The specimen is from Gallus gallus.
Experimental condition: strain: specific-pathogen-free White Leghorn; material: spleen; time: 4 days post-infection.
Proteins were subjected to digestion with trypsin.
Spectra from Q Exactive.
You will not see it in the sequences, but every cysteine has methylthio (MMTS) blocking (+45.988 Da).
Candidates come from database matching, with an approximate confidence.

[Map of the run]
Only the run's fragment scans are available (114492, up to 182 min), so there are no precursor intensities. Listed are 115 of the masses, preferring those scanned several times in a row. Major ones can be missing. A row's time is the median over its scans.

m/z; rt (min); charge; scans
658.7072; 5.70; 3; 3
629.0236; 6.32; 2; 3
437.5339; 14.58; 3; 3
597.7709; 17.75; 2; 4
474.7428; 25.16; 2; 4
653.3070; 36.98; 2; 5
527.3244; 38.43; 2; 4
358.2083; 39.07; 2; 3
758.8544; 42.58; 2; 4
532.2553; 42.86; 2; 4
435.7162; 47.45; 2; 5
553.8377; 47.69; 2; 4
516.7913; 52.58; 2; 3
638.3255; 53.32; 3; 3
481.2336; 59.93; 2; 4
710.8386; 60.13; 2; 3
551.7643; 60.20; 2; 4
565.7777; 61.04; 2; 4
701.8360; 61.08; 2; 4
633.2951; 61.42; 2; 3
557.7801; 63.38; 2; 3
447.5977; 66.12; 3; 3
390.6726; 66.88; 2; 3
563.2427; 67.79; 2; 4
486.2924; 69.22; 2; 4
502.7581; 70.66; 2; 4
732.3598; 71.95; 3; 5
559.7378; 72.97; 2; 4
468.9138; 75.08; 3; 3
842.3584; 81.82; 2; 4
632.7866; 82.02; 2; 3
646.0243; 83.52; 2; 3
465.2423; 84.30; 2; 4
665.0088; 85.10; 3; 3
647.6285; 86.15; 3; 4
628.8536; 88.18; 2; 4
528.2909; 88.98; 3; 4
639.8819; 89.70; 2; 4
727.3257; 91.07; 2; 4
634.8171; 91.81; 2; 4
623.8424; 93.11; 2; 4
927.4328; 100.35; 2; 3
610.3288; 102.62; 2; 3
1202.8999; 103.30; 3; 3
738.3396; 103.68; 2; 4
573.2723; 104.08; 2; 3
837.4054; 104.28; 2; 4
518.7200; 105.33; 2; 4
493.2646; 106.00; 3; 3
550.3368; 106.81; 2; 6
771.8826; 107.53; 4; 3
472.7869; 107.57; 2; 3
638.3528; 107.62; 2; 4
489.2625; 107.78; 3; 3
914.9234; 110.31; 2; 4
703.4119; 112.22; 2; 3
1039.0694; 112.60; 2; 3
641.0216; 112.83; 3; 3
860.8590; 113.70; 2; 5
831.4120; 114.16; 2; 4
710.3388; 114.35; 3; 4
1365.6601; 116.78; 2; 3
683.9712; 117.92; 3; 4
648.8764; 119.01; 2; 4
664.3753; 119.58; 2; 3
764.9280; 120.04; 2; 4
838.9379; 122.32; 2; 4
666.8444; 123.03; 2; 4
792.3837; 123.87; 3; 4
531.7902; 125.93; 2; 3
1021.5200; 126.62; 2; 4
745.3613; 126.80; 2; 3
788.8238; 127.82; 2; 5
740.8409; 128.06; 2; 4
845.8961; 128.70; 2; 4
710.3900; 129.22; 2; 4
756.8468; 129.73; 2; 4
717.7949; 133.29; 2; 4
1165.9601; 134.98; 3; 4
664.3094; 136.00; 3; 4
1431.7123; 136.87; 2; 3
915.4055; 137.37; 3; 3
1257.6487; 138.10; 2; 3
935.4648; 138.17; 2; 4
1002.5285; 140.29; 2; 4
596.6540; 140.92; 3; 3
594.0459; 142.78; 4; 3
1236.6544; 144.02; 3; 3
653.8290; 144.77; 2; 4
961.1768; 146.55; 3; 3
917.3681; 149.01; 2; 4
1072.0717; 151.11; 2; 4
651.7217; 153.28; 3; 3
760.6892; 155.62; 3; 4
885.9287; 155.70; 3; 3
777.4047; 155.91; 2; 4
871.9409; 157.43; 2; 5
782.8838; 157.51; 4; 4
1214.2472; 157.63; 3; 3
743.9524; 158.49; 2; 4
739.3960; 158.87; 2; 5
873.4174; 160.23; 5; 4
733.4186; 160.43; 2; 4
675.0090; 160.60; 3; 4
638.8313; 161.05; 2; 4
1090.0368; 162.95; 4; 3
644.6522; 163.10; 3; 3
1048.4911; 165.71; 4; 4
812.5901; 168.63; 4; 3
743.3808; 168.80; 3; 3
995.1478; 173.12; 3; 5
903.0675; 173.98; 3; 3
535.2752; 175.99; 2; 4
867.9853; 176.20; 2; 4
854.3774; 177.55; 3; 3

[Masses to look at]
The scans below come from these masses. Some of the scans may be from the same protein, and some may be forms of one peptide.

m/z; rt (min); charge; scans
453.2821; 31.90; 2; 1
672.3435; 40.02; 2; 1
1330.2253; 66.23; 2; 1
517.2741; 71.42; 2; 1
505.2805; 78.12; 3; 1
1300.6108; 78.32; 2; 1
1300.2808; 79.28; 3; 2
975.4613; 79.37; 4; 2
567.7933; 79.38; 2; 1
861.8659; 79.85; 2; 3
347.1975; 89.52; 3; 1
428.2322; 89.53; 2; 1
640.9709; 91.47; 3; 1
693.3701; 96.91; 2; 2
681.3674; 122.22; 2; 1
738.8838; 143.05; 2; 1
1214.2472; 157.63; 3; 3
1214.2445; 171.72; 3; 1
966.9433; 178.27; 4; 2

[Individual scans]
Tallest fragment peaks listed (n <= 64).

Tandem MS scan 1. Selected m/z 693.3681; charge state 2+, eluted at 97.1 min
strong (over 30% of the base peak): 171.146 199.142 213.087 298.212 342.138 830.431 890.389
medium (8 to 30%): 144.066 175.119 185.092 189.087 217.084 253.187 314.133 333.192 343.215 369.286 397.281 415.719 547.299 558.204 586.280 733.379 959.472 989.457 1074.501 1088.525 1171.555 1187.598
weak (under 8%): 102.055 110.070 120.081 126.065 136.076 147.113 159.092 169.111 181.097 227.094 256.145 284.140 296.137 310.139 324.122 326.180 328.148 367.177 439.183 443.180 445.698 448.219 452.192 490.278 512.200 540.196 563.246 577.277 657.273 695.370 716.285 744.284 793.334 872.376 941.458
Ranking:
1) VVVVVPTEDDWK 99%
From: Nuclear calmodulin-binding protein (URP, Q9YHD2)
Explained peaks: 102.06 E immonium | 147.11 y1 | 159.09 W immonium | 199.14 b2 | 298.21 b3 | 310.14 internal PTE-H2O | 328.15 internal PTE | 333.19 y2 | 369.29 a4 | 397.28 b4 | 443.18 internal PTED | 445.70 y7²⁺ | 448.22 y3 | 558.20 internal PTEDD | 563.25 y4 | 744.28 internal PTEDDW | 793.33 y6 | 872.38 y7-H2O | 890.39 y7 | 989.46 y8 | 1088.53 y9 | 1187.60 y10

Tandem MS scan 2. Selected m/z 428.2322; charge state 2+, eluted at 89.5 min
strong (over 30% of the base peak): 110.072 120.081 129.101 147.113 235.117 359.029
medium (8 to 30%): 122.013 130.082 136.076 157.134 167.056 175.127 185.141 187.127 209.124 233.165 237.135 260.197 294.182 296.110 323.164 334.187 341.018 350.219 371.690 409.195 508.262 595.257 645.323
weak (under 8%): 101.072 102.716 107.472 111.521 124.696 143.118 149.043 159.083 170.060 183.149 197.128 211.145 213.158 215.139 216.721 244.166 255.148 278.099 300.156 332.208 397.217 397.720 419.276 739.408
Ranking:
1) LPHVLCK 99%
From: Nuclear calmodulin-binding protein (URP, Q9YHD2)
Explained peaks: 110.07 H immonium | 129.10 y1-H2O | 147.11 y1 | 183.15 a2 | 211.15 b2 | 278.10 y2-H2O | 296.11 y2 | 323.16 y5²⁺ | 334.19 internal PHV | 350.22 internal HVL | 371.69 y6²⁺ | 409.20 y3 | 508.26 y4 | 645.32 y5

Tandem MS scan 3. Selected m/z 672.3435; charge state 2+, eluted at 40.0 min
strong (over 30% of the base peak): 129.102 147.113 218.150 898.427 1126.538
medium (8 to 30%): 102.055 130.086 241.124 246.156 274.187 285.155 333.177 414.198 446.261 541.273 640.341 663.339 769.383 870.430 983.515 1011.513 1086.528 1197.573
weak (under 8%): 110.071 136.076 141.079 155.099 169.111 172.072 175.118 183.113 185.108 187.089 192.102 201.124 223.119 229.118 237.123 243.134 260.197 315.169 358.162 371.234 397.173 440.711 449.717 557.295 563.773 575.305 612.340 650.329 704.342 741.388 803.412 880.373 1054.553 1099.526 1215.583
Ranking:
1) TRGPEVEELDAK 99%
From: Nuclear calmodulin-binding protein (URP, Q9YHD2)
Explained peaks: 102.06 E immonium | 129.10 y1-H2O | 130.09 y1-NH3 | 147.11 y1 | 201.12 y2-NH3 | 218.15 y2 | 229.12 internal EV | 243.13 internal EL | 315.17 y3-H2O | 333.18 y3 | 358.16 internal EVE | 440.71 b8-H2O²⁺ | 446.26 y4 | 449.72 b8²⁺ | 541.27 b5 | 557.30 y5-H2O | 563.77 b10²⁺ | 575.31 y5 | 640.34 b6 | 663.34 prec-H2O²⁺ | 704.34 y6 | 741.39 a7 | 769.38 b7 | 803.41 y7 | 870.43 a8 | 898.43 b8 | 983.52 a9 | 1011.51 b9 | 1086.53 y10 | 1126.54 b10 | 1197.57 b11

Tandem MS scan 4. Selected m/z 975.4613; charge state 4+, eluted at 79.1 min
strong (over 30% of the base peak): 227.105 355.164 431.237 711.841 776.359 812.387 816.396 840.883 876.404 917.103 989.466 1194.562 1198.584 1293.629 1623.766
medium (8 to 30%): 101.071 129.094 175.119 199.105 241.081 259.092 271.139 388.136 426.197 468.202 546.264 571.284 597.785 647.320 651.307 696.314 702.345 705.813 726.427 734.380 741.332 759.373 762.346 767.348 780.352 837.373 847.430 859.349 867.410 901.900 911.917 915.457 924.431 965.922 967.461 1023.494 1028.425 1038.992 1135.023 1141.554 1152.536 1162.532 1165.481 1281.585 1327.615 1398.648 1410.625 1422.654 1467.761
Ranking:
1) AAQPPVKDEEEVEEEAAVPEQPQAEGPEVGGGVN(deam)GAQR 99%
From: Nuclear calmodulin-binding protein (URP, Q9YHD2)
Explained peaks: 101.07 Q immonium | 175.12 y1 | 199.11 internal PE-CO | 227.11 internal PE | 241.08 internal EE-H2O | 259.09 internal EE | 271.14 b3 | 355.16 internal PEQ | 388.14 internal EEE | 426.20 internal PQAE | 431.24 y4 | 546.26 y5 | 571.28 y12²⁺ | 597.79 b11²⁺ | 647.32 b12²⁺ | 651.31 internal PEQPQA | 702.35 y7 | 711.84 b13²⁺ | 759.37 y8 | 767.35 b14-H2O²⁺ | 776.36 b14²⁺ | 812.39 y17²⁺ | 816.40 y9 | 840.88 b15²⁺ | 867.41 b16-H2O²⁺ | 876.40 b16²⁺ | 911.92 b17²⁺ | 915.46 y10 | 989.47 y20²⁺ | 1038.99 y21²⁺ | 1141.55 y12 | 1194.56 b11 | 1198.58 y13 | 1293.63 b12 | 1327.62 y14 | 1398.65 y15 | 1422.65 b13 | 1623.77 y17

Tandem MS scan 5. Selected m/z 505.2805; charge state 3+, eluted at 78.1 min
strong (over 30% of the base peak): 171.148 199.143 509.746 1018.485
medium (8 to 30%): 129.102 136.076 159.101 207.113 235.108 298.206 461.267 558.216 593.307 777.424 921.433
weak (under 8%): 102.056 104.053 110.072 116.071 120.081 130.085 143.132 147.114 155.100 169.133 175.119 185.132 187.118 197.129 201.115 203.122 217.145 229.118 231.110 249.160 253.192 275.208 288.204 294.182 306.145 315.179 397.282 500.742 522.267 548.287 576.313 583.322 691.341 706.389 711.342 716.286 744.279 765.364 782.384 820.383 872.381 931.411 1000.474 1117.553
Relative to scan 1, the neutral mass is about 128.10 Da heavier. The peaks in common include that scan's b2, b4 and y1. Moved by the same mass, divided by the ion's charge: scan 1's y3 to 576.31 (y4 here), y4 to 691.34 (y5 here), y6 to 921.43 (y7 here), y7 to 1018.49 (y8 here), y7²⁺ to 509.75 (y8²⁺ here).
Ranking:
1) VVVVVPTEDDWKK 99%
From: Nuclear calmodulin-binding protein (URP, Q9YHD2)
Explained peaks: 102.06 E immonium | 129.10 y1-H2O | 130.09 y1-NH3 | 147.11 y1 | 169.13 internal VP-CO | 171.15 a2 | 197.13 internal VP | 199.14 b2 | 275.21 y2 | 397.28 b4 | 500.74 y8-H2O²⁺ | 509.75 y8²⁺ | 576.31 y4 | 691.34 y5 | 744.28 internal PTEDDW | 820.38 y6 | 921.43 y7 | 1000.47 y8-H2O | 1018.49 y8 | 1117.55 y9
Likely co-fragmented peptide: AYALAFAER [z=2] - 175.12 y1 | 235.11 b2 | 306.15 b3 | 522.27 y4 | 593.31 y5 | 706.39 y6 | 777.42 y7

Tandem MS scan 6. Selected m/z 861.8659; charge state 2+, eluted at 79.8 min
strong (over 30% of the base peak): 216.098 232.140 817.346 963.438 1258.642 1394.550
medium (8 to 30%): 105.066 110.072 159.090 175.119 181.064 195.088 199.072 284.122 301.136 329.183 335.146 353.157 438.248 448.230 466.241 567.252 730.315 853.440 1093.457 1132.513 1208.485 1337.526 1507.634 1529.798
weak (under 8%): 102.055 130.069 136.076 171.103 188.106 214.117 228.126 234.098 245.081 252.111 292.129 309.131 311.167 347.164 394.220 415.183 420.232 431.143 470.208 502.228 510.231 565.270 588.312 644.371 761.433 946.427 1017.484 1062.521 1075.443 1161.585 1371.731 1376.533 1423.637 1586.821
Ranking:
1) SQLGEDEFSYGYDGR 99%
From: Nuclear calmodulin-binding protein (URP, Q9YHD2)
Explained peaks: 102.06 E immonium | 136.08 Y immonium | 175.12 y1 | 199.07 b2-NH3 | 216.10 b2 | 232.14 y2 | 329.18 b3 | 347.16 y3 | 415.18 internal LGED | 431.14 internal GEDE | 510.23 y4 | 567.25 y5 | 730.32 y6 | 817.35 y7 | 1075.44 y9-H2O | 1093.46 y9 | 1208.49 y10 | 1337.53 y11 | 1376.53 y12-H2O | 1394.55 y12 | 1507.63 y13
Likely co-fragmented peptide: HGGTIPVVPTAEFQDR [z=2] - 195.09 b2 | 252.11 b3 | 353.16 b4 | 466.24 b5 | 565.27 y4 | 761.43 b8 | 1062.52 y9 | 1161.59 y10 | 1258.64 y11 | 1371.73 y12 | 1529.80 y14 | 1586.82 y15

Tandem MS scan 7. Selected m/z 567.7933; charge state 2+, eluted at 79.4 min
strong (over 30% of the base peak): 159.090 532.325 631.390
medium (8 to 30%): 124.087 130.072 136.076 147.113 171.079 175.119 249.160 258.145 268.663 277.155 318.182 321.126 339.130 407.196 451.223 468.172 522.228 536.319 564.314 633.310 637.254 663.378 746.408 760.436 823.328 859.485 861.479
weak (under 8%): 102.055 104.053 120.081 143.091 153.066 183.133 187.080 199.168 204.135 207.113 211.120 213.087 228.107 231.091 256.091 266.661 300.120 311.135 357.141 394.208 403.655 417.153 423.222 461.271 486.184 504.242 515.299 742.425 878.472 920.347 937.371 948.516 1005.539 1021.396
Ranking:
1) EGSTEVPLFR 99%
From: Nuclear calmodulin-binding protein (URP, Q9YHD2)
Explained peaks: 102.06 a1 | 120.08 F immonium | 175.12 y1 | 256.09 b3-H2O | 357.14 b4-H2O | 486.18 b5-H2O | 515.30 y4-NH3 | 532.33 y4 | 631.39 y5 | 742.43 y6-H2O | 760.44 y6 | 861.48 y7 | 948.52 y8 | 1005.54 y9

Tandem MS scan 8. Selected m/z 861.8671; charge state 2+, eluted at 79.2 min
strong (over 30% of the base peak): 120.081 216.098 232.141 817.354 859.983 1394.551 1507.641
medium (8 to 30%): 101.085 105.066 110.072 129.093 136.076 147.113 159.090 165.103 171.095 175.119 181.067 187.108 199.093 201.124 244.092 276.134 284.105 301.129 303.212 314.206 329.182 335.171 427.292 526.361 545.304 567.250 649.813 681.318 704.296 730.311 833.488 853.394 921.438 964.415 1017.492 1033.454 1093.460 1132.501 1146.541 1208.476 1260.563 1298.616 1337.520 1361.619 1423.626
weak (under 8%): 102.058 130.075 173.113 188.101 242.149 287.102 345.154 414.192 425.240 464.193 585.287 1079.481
Same precursor as scan 6. The peaks in common include scan 6's y5, y6, y7, y9, y10, y11, y12 and y13.
Ranking:
1) SQLGEDEFSYGYDGR 99%
From: Nuclear calmodulin-binding protein (URP, Q9YHD2)
Explained peaks: 120.08 F immonium | 136.08 Y immonium | 175.12 y1 | 188.10 a2 | 216.10 b2 | 232.14 y2 | 242.15 internal QL | 329.18 b3 | 567.25 y5 | 730.31 y6 | 817.35 y7 | 964.42 y8 | 1093.46 y9 | 1208.48 y10 | 1337.52 y11 | 1394.55 y12 | 1507.64 y13

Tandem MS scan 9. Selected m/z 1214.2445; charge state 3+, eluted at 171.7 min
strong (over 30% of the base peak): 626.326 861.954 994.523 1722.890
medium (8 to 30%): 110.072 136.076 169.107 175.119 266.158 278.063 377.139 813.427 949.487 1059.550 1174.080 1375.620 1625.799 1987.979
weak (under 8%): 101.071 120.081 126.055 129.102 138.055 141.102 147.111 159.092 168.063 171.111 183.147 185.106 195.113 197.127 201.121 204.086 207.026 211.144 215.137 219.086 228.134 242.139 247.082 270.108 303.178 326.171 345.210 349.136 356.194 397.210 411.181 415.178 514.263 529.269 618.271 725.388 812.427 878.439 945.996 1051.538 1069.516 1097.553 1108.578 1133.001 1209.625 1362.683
Ranking:
1) GCAVQLNFGQTEPLCPPAPPGYVFIHSVPPEQR 99%
From: Nuclear calmodulin-binding protein (URP, Q9YHD2)
Explained peaks: 101.07 Q immonium | 110.07 H immonium | 120.08 F immonium | 136.08 Y immonium | 175.12 y1 | 195.11 internal PP | 197.13 internal VP | 207.03 b2 | 211.14 internal PL | 228.13 internal VQ | 278.06 b3 | 303.18 y2 | 356.19 internal QLN | 514.26 internal PPGYV | 529.27 y4 | 618.27 b6 | 626.33 y5 | 725.39 y6 | 812.43 y7 | 813.43 y14²⁺ | 861.95 y15²⁺ | 946.00 y17²⁺ | 949.49 y8 | 994.52 y18²⁺ | 1174.08 y21²⁺ | 1209.63 y10 | 1722.89 y15

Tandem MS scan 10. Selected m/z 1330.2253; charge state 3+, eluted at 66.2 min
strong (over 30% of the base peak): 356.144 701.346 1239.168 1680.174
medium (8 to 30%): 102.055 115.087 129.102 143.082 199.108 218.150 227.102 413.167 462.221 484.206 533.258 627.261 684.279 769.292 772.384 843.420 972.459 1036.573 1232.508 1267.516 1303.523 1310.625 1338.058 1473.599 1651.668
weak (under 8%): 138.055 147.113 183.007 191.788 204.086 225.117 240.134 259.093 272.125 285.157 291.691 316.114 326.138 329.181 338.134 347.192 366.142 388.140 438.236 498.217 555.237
Ranking:
1) AAEPEEGPSGDEAAAAADTDQKEEEEEEEEAAPAADEAK selected as M+2 85%
From: Nuclear calmodulin-binding protein (URP, Q9YHD2)
Explained peaks: 102.06 E immonium | 115.09 a2 | 129.10 y1-H2O | 143.08 b2 | 147.11 y1 | 199.11 internal EP-CO | 218.15 y2 | 227.10 internal EP | 240.13 internal AAP | 259.09 internal EE | 272.13 b3 | 285.16 internal AAAA | 316.11 internal EEG | 329.18 y3-H2O | 338.13 internal EPE-H2O | 347.19 y3 | 356.14 internal EPE | 413.17 internal PEEG | 462.22 y4 | 484.21 internal PAADE | 498.22 b5 | 533.26 y5 | 555.24 internal PAADEA | 627.26 b6 | 684.28 b7 | 701.35 y7 | 772.38 y8 | 843.42 y9 | 972.46 y10 | 1267.52 y23²⁺

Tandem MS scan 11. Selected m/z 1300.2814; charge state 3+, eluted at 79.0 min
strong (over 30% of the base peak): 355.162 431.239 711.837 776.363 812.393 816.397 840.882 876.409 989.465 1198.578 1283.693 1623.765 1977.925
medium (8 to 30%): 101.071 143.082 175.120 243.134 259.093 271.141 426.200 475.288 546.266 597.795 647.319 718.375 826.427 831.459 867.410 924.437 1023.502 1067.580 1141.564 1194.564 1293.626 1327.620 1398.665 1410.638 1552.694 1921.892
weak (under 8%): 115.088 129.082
Same neutral mass as scan 4, in a different charge state and at about the same time. The peaks in common include that scan's y9, y12, y13, y14, y15, y17, y17²⁺ and y20²⁺.
Ranking:
1) AAQPPVKDEEEVEEEAAVPEQPQAEGPEVGGGVN(deam)GAQR 90%
From: Nuclear calmodulin-binding protein (URP, Q9YHD2)
Explained peaks: 101.07 Q immonium | 115.09 a2 | 143.08 b2 | 175.12 y1 | 259.09 internal EE | 271.14 b3 | 355.16 internal PEQ | 426.20 internal PQAE | 431.24 y4 | 546.27 y5 | 597.80 b11²⁺ | 647.32 b12²⁺ | 711.84 b13²⁺ | 776.36 b14²⁺ | 812.39 y17²⁺ | 816.40 y9 | 840.88 b15²⁺ | 867.41 b16-H2O²⁺ | 876.41 b16²⁺ | 989.47 y20²⁺ | 1141.56 y12 | 1194.56 b11 | 1198.58 y13 | 1293.63 b12 | 1327.62 y14 | 1398.67 y15 | 1623.77 y17 | 1921.89 b18 | 1977.93 y20

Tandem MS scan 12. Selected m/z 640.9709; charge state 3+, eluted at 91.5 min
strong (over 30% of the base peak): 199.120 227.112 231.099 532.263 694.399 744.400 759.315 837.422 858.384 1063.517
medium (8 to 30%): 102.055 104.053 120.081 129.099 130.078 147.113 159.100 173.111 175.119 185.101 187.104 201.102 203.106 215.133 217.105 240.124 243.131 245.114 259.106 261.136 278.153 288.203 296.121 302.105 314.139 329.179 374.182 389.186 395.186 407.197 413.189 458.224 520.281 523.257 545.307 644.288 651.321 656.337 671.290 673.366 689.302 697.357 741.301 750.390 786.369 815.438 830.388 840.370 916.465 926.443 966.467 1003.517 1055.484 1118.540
Ranking:
1) KEAEGEDVPESVMLEMK 99%
From: Nuclear calmodulin-binding protein (URP, Q9YHD2)
Explained peaks: 102.06 E immonium | 104.05 M immonium | 147.11 y1 | 278.15 y2 | 329.18 b3 | 389.19 y3-H2O | 407.20 y3 | 458.22 b4 | 520.28 y4 | 523.26 y9-H2O²⁺ | 532.26 y9²⁺ | 644.29 b6 | 651.32 y5 | 741.30 b7-H2O | 750.39 y6 | 759.32 b7 | 830.39 a8 | 837.42 y7 | 840.37 b8-H2O | 858.38 b8 | 966.47 y8 | 1063.52 y9

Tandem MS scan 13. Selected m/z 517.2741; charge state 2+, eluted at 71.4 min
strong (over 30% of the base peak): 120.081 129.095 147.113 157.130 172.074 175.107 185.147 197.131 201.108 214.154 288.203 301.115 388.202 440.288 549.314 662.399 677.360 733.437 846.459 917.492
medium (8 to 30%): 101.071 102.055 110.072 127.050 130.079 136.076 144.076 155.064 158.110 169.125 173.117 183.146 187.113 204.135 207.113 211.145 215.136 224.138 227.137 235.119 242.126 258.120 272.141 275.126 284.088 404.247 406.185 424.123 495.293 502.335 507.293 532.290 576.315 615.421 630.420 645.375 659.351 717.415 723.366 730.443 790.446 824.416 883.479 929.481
Ranking:
1) NGEALGVAFR 90%
From: Nuclear calmodulin-binding protein (URP, Q9YHD2)
Explained peaks: 102.06 E immonium | 120.08 F immonium | 144.08 a2 | 172.07 b2 | 284.09 b3-NH3 | 301.12 b3 | 532.29 y5-NH3 | 549.31 y5 | 645.38 y6-NH3 | 662.40 y6 | 733.44 y7

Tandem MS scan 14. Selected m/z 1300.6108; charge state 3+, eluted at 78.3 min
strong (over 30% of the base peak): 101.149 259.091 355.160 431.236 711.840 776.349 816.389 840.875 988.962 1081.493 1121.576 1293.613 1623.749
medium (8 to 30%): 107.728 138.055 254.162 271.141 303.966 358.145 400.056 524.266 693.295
Ranking:
1) AAQPPVKDEEEVEEEAAVPEQPQAEGPEVGGGVN(deam)GAQR selected as M+1 60%
From: Nuclear calmodulin-binding protein (URP, Q9YHD2), if the peptide is right
Explained peaks: 259.09 internal EE | 271.14 b3 | 355.16 internal PEQ | 431.24 y4 | 524.27 b10-H2O²⁺ | 711.84 b13²⁺ | 776.35 b14²⁺ | 816.39 y9 | 840.88 b15²⁺ | 1293.61 b12 | 1623.75 y17

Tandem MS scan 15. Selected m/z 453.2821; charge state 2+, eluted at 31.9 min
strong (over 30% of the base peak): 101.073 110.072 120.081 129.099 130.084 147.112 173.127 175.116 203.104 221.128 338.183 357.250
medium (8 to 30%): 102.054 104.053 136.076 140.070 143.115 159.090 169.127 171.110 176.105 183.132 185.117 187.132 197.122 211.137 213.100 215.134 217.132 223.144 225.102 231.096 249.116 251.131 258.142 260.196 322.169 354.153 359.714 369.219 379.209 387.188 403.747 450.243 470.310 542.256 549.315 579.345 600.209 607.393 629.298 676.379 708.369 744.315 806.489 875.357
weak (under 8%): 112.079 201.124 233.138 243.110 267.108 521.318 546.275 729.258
Ranking:
1) VAQHLPLK 99%
From: Nuclear calmodulin-binding protein (URP, Q9YHD2)
Explained peaks: 110.07 H immonium | 130.08 y1-NH3 | 143.12 a2 | 147.11 y1 | 171.11 b2 | 260.20 y2 | 357.25 y3 | 359.71 y6-NH3²⁺ | 379.21 internal QHL | 403.75 y7²⁺ | 450.24 internal AQHL | 521.32 a5 | 549.32 b5 | 607.39 y5 | 806.49 y7

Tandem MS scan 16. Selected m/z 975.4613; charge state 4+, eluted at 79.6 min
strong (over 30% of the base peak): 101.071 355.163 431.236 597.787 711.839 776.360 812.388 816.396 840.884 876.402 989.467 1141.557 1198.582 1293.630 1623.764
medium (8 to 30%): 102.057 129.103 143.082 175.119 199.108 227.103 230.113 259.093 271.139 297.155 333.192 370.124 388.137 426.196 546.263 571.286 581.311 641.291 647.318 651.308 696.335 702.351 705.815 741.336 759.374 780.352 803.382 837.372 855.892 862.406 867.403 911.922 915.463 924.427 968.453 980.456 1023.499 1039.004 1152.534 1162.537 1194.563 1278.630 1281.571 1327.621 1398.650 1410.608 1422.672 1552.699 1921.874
Same precursor as scan 4. The peaks in common include that scan's y12²⁺, y13, y14, y15, y17, y17²⁺, y20²⁺ and y21²⁺.
Ranking:
1) AAQPPVKDEEEVEEEAAVPEQPQAEGPEVGGGVN(deam)GAQR 99%
From: Nuclear calmodulin-binding protein (URP, Q9YHD2)
Explained peaks: 101.07 Q immonium | 143.08 b2 | 175.12 y1 | 199.11 internal PE-CO | 227.10 internal PE | 259.09 internal EE | 271.14 b3 | 297.16 internal AQP | 355.16 internal PEQ | 370.12 internal EEE-H2O | 388.14 internal EEE | 426.20 internal PQAE | 431.24 y4 | 546.26 y5 | 571.29 y12²⁺ | 597.79 b11²⁺ | 647.32 b12²⁺ | 651.31 internal PEQPQA | 702.35 y7 | 711.84 b13²⁺ | 759.37 y8 | 776.36 b14²⁺ | 803.38 y17-H2O²⁺ | 812.39 y17²⁺ | 816.40 y9 | 840.88 b15²⁺ | 867.40 b16-H2O²⁺ | 876.40 b16²⁺ | 911.92 b17²⁺ | 915.46 y10 | 980.46 y20-H2O²⁺ | 989.47 y20²⁺ | 1039.00 y21²⁺ | 1141.56 y12 | 1194.56 b11 | 1198.58 y13 | 1293.63 b12 | 1327.62 y14 | 1398.65 y15 | 1422.67 b13 | 1623.76 y17

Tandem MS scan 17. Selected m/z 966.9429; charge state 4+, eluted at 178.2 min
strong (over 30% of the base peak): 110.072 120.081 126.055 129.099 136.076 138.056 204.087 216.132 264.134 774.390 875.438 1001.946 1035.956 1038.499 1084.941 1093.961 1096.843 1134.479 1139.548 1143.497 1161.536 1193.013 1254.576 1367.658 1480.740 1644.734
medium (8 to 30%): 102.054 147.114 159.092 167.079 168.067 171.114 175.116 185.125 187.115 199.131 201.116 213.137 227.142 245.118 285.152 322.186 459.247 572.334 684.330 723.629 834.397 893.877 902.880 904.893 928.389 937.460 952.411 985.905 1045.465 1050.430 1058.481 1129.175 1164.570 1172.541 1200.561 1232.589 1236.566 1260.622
Ranking:
1) SKS(ph)PPPPEEEPREGEEDESVVILDTYTSDLHFR 95%
From: Nuclear calmodulin-binding protein (URP, Q9YHD2)
Explained peaks: 102.05 E immonium | 110.07 H immonium | 120.08 F immonium | 136.08 Y immonium | 175.12 y1 | 216.13 b2 | 285.15 b3-H3PO4 | 322.19 y2 | 459.25 y3 | 572.33 y4 | 684.33 y11²⁺ | 774.39 y6 | 875.44 y7 | 928.39 b16²⁺ | 985.91 b17²⁺ | 1038.50 y8 | 1050.43 b18²⁺ | 1084.94 b19-H2O²⁺ | 1093.96 b19²⁺ | 1096.84 y28³⁺ | 1129.18 y29³⁺ | 1134.48 b20-H2O²⁺ | 1139.55 y9 | 1143.50 b20²⁺ | 1161.54 y30³⁺ | 1193.01 b21²⁺ | 1200.56 b22-H3PO4²⁺ | 1236.57 y10-H2O | 1254.58 y10 | 1367.66 y11 | 1480.74 y12 | 1644.73 y28²⁺

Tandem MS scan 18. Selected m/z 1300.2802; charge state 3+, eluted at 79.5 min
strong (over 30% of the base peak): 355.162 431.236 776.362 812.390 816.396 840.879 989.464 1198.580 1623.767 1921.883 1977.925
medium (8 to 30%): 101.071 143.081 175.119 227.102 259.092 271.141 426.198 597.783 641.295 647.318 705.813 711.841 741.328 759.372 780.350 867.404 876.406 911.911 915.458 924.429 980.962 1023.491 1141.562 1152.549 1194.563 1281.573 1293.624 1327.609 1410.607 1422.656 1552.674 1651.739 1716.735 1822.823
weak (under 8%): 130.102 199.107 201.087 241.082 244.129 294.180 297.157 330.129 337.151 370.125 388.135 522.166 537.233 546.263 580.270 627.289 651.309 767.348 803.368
Same neutral mass as scan 4, in a different charge state and at about the same time. Recurring here: scan 4's y9, y10, y12, y13, y14, y17, y17²⁺ and y20²⁺.
Ranking:
1) AAQPPVKDEEEVEEEAAVPEQPQAEGPEVGGGVN(deam)GAQR 99%
From: Nuclear calmodulin-binding protein (URP, Q9YHD2)
Explained peaks: 101.07 Q immonium | 143.08 b2 | 175.12 y1 | 199.11 internal PE-CO | 201.09 internal EA | 227.10 internal PE | 241.08 internal EE-H2O | 244.13 internal KD | 259.09 internal EE | 271.14 b3 | 294.18 internal PPV | 297.16 internal AQP | 330.13 internal EEA | 337.15 internal PEQ-H2O | 355.16 internal PEQ | 370.13 internal EEE-H2O | 388.14 internal EEE | 426.20 internal PQAE | 431.24 y4 | 546.26 y5 | 580.27 internal PEQPQ | 597.78 b11²⁺ | 647.32 b12²⁺ | 651.31 internal PEQPQA | 711.84 b13²⁺ | 759.37 y8 | 767.35 b14-H2O²⁺ | 776.36 b14²⁺ | 812.39 y17²⁺ | 816.40 y9 | 840.88 b15²⁺ | 867.40 b16-H2O²⁺ | 876.41 b16²⁺ | 911.91 b17²⁺ | 915.46 y10 | 980.96 y20-NH3²⁺ | 989.46 y20²⁺ | 1141.56 y12 | 1194.56 b11 | 1198.58 y13 | 1293.62 b12 | 1327.61 y14 | 1422.66 b13 | 1623.77 y17 | 1822.82 b17 | 1921.88 b18 | 1977.93 y20

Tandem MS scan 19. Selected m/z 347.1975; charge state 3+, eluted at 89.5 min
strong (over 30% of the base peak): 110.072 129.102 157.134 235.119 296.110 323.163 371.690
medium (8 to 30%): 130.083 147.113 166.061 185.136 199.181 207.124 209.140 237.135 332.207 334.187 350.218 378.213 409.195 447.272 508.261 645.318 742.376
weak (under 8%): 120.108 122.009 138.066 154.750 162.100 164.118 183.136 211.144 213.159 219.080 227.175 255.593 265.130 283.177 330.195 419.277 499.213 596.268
Relative to scan 2, this peptide measures about 184.12 Da heavier. Recurring here: scan 2's y1, y2, y3, y4, y5, y5²⁺ and y6²⁺.
Ranking:
1) ALLPHVLCK 99%
From: Nuclear calmodulin-binding protein (URP, Q9YHD2)
Explained peaks: 110.07 H immonium | 129.10 y1-H2O | 147.11 y1 | 157.13 a2 | 199.18 internal LL-CO | 207.12 internal PH-CO | 209.14 internal HV-CO | 211.14 internal LP | 213.16 internal VL | 227.18 internal LL | 235.12 internal PH | 237.14 internal HV | 296.11 y2 | 323.16 y5²⁺ | 334.19 internal PHV | 350.22 internal HVL | 371.69 y6²⁺ | 409.20 y3 | 447.27 internal LPHV | 499.21 internal HVLC | 508.26 y4 | 596.27 internal PHVLC | 645.32 y5 | 742.38 y6

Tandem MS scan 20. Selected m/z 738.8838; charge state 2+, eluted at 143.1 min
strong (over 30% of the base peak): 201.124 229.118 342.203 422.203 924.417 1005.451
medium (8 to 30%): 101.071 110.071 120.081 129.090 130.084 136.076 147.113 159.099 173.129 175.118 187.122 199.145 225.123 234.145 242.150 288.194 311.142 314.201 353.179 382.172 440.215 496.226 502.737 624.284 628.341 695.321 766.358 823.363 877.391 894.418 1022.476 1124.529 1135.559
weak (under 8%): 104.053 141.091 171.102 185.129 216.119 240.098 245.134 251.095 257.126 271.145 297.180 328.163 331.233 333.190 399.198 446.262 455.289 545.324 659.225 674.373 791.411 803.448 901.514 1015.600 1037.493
Ranking:
1) DLLIQQAAQCLSK 99%
From: Nuclear calmodulin-binding protein (URP, Q9YHD2)
Explained peaks: 101.07 Q immonium | 130.08 y1-NH3 | 147.11 y1 | 201.12 a2 | 229.12 b2 | 234.15 y2 | 242.15 internal IQ | 257.13 internal QQ | 328.16 internal QQA | 342.20 b3 | 399.20 internal QQAA | 455.29 b4 | 496.23 y4 | 502.74 y9-H2O²⁺ | 624.28 y5 | 695.32 y6 | 766.36 y7 | 877.39 y8-NH3 | 894.42 y8 | 1005.45 y9-NH3 | 1022.48 y9 | 1135.56 y10

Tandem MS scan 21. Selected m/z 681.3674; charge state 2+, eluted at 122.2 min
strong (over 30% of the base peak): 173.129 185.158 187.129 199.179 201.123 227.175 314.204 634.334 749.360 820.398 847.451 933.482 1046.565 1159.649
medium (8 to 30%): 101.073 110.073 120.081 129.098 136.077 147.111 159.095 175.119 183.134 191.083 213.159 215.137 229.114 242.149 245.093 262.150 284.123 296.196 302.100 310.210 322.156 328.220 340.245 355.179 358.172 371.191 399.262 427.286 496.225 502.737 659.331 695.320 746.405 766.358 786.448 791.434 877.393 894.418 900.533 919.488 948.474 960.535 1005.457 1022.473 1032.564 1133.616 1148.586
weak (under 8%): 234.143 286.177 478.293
Compared with scan 20, this peptide measures about 115.03 Da lighter. Shared peaks include that scan's y1, y2, y4, y6, y7, y8 and y9. Moved by the same mass: that scan's b3 to 227.18 (b2 here).
Ranking:
1) LLIQQAAQCLSK 99%
From: Nuclear calmodulin-binding protein (URP, Q9YHD2)
Explained peaks: 147.11 y1 | 199.18 a2 | 227.18 b2 | 234.14 y2 | 496.23 y4 | 502.74 y9-H2O²⁺ | 695.32 y6 | 766.36 y7 | 877.39 y8-NH3 | 894.42 y8 | 1005.46 y9-NH3 | 1022.47 y9

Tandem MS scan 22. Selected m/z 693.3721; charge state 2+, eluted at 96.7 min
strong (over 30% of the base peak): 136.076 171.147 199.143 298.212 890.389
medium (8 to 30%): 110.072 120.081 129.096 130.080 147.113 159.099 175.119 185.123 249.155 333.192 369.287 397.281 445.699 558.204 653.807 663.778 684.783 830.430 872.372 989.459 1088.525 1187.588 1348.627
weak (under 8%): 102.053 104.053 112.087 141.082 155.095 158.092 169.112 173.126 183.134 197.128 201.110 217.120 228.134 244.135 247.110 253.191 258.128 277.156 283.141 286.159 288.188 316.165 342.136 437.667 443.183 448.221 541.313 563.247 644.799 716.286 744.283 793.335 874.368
The same precursor as scan 1 and at about the same time. Recurring here: scan 1's y3, y4, y6, y7, y7²⁺, y8, y9 and y10.
Ranking:
1) VVVVVPTEDDWK 99%
From: Nuclear calmodulin-binding protein (URP, Q9YHD2)
Explained peaks: 147.11 y1 | 171.15 a2 | 197.13 internal VP | 199.14 b2 | 298.21 b3 | 316.17 y2-NH3 | 333.19 y2 | 369.29 a4 | 397.28 b4 | 445.70 y7²⁺ | 448.22 y3 | 558.20 internal PTEDD | 563.25 y4 | 744.28 internal PTEDDW | 793.34 y6 | 872.37 y7-H2O | 890.39 y7 | 989.46 y8 | 1088.53 y9 | 1187.59 y10

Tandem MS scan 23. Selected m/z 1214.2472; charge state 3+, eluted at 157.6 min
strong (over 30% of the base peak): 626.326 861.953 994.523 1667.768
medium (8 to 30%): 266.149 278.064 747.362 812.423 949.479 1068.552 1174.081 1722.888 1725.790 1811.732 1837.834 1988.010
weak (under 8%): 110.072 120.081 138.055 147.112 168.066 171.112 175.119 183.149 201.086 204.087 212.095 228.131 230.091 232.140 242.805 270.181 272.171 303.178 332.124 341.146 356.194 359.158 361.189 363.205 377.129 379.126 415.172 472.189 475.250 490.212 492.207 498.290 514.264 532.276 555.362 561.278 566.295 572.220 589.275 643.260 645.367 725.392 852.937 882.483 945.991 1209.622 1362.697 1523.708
The same precursor as scan 9, but 14 min earlier. The peaks in common include scan 9's y7, y8, y10, y15, y15²⁺, y17²⁺, y18²⁺ and y21²⁺.
Ranking:
1) GCAVQLNFGQTEPLCPPAPPGYVFIHSVPPEQR 90%
From: Nuclear calmodulin-binding protein (URP, Q9YHD2)
Explained peaks: 110.07 H immonium | 120.08 F immonium | 171.11 internal AV | 175.12 y1 | 266.15 internal PPA | 278.06 b3 | 303.18 y2 | 341.15 internal QTE-H2O | 356.19 internal QLN | 359.16 internal QTE | 363.21 y6²⁺ | 377.13 b4 | 475.25 y8²⁺ | 514.26 internal PPGYV | 626.33 y5 | 725.39 y6 | 812.42 y7 | 852.94 y15-H2O²⁺ | 861.95 y15²⁺ | 945.99 y17²⁺ | 949.48 y8 | 994.52 y18²⁺ | 1174.08 y21²⁺ | 1209.62 y10 | 1722.89 y15 | 1988.01 y18

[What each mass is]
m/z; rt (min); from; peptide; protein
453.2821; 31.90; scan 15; VAQHLPLK; URP
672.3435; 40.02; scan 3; TRGPEVEELDAK; URP
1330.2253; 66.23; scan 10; AAEPEEGPSGDEAAAAADTDQKEEEEEEEEAAPAADEAK selected as M+2; URP
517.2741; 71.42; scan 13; NGEALGVAFR; URP
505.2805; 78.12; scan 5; VVVVVPTEDDWKK; URP
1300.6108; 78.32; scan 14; AAQPPVKDEEEVEEEAAVPEQPQAEGPEVGGGVN(deam)GAQR selected as M+1 (uncertain); URP, if the peptide is right
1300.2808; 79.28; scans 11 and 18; AAQPPVKDEEEVEEEAAVPEQPQAEGPEVGGGVN(deam)GAQR; URP
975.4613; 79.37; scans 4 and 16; AAQPPVKDEEEVEEEAAVPEQPQAEGPEVGGGVN(deam)GAQR; URP
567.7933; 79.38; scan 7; EGSTEVPLFR; URP
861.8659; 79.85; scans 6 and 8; SQLGEDEFSYGYDGR; URP
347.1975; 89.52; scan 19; ALLPHVLCK; URP
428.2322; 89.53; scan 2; LPHVLCK; URP
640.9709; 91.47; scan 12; KEAEGEDVPESVMLEMK; URP
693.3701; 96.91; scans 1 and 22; VVVVVPTEDDWK; URP
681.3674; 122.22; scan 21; LLIQQAAQCLSK; URP
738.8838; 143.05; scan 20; DLLIQQAAQCLSK; URP
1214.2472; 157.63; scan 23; GCAVQLNFGQTEPLCPPAPPGYVFIHSVPPEQR; URP
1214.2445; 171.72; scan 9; GCAVQLNFGQTEPLCPPAPPGYVFIHSVPPEQR; URP
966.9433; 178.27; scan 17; SKS(ph)PPPPEEEPREGEEDESVVILDTYTSDLHFR; URP

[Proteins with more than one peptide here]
- Scans 1, 2, 3, 4, 5, 6, 7, 8, 9, 10, 11, 12, 13, 15, 16, 17, 18, 19, 20, 21, 22 and 23: 16 peptides of Nuclear calmodulin-binding protein (URP, Q9YHD2). These scans cover residues 94-170, 207-239, 279-296, 306-320, 362-371, 381-422, 478-489, 492-504, 573-585 and 591-607 of its 757 residues. Scan 14 may belong here too.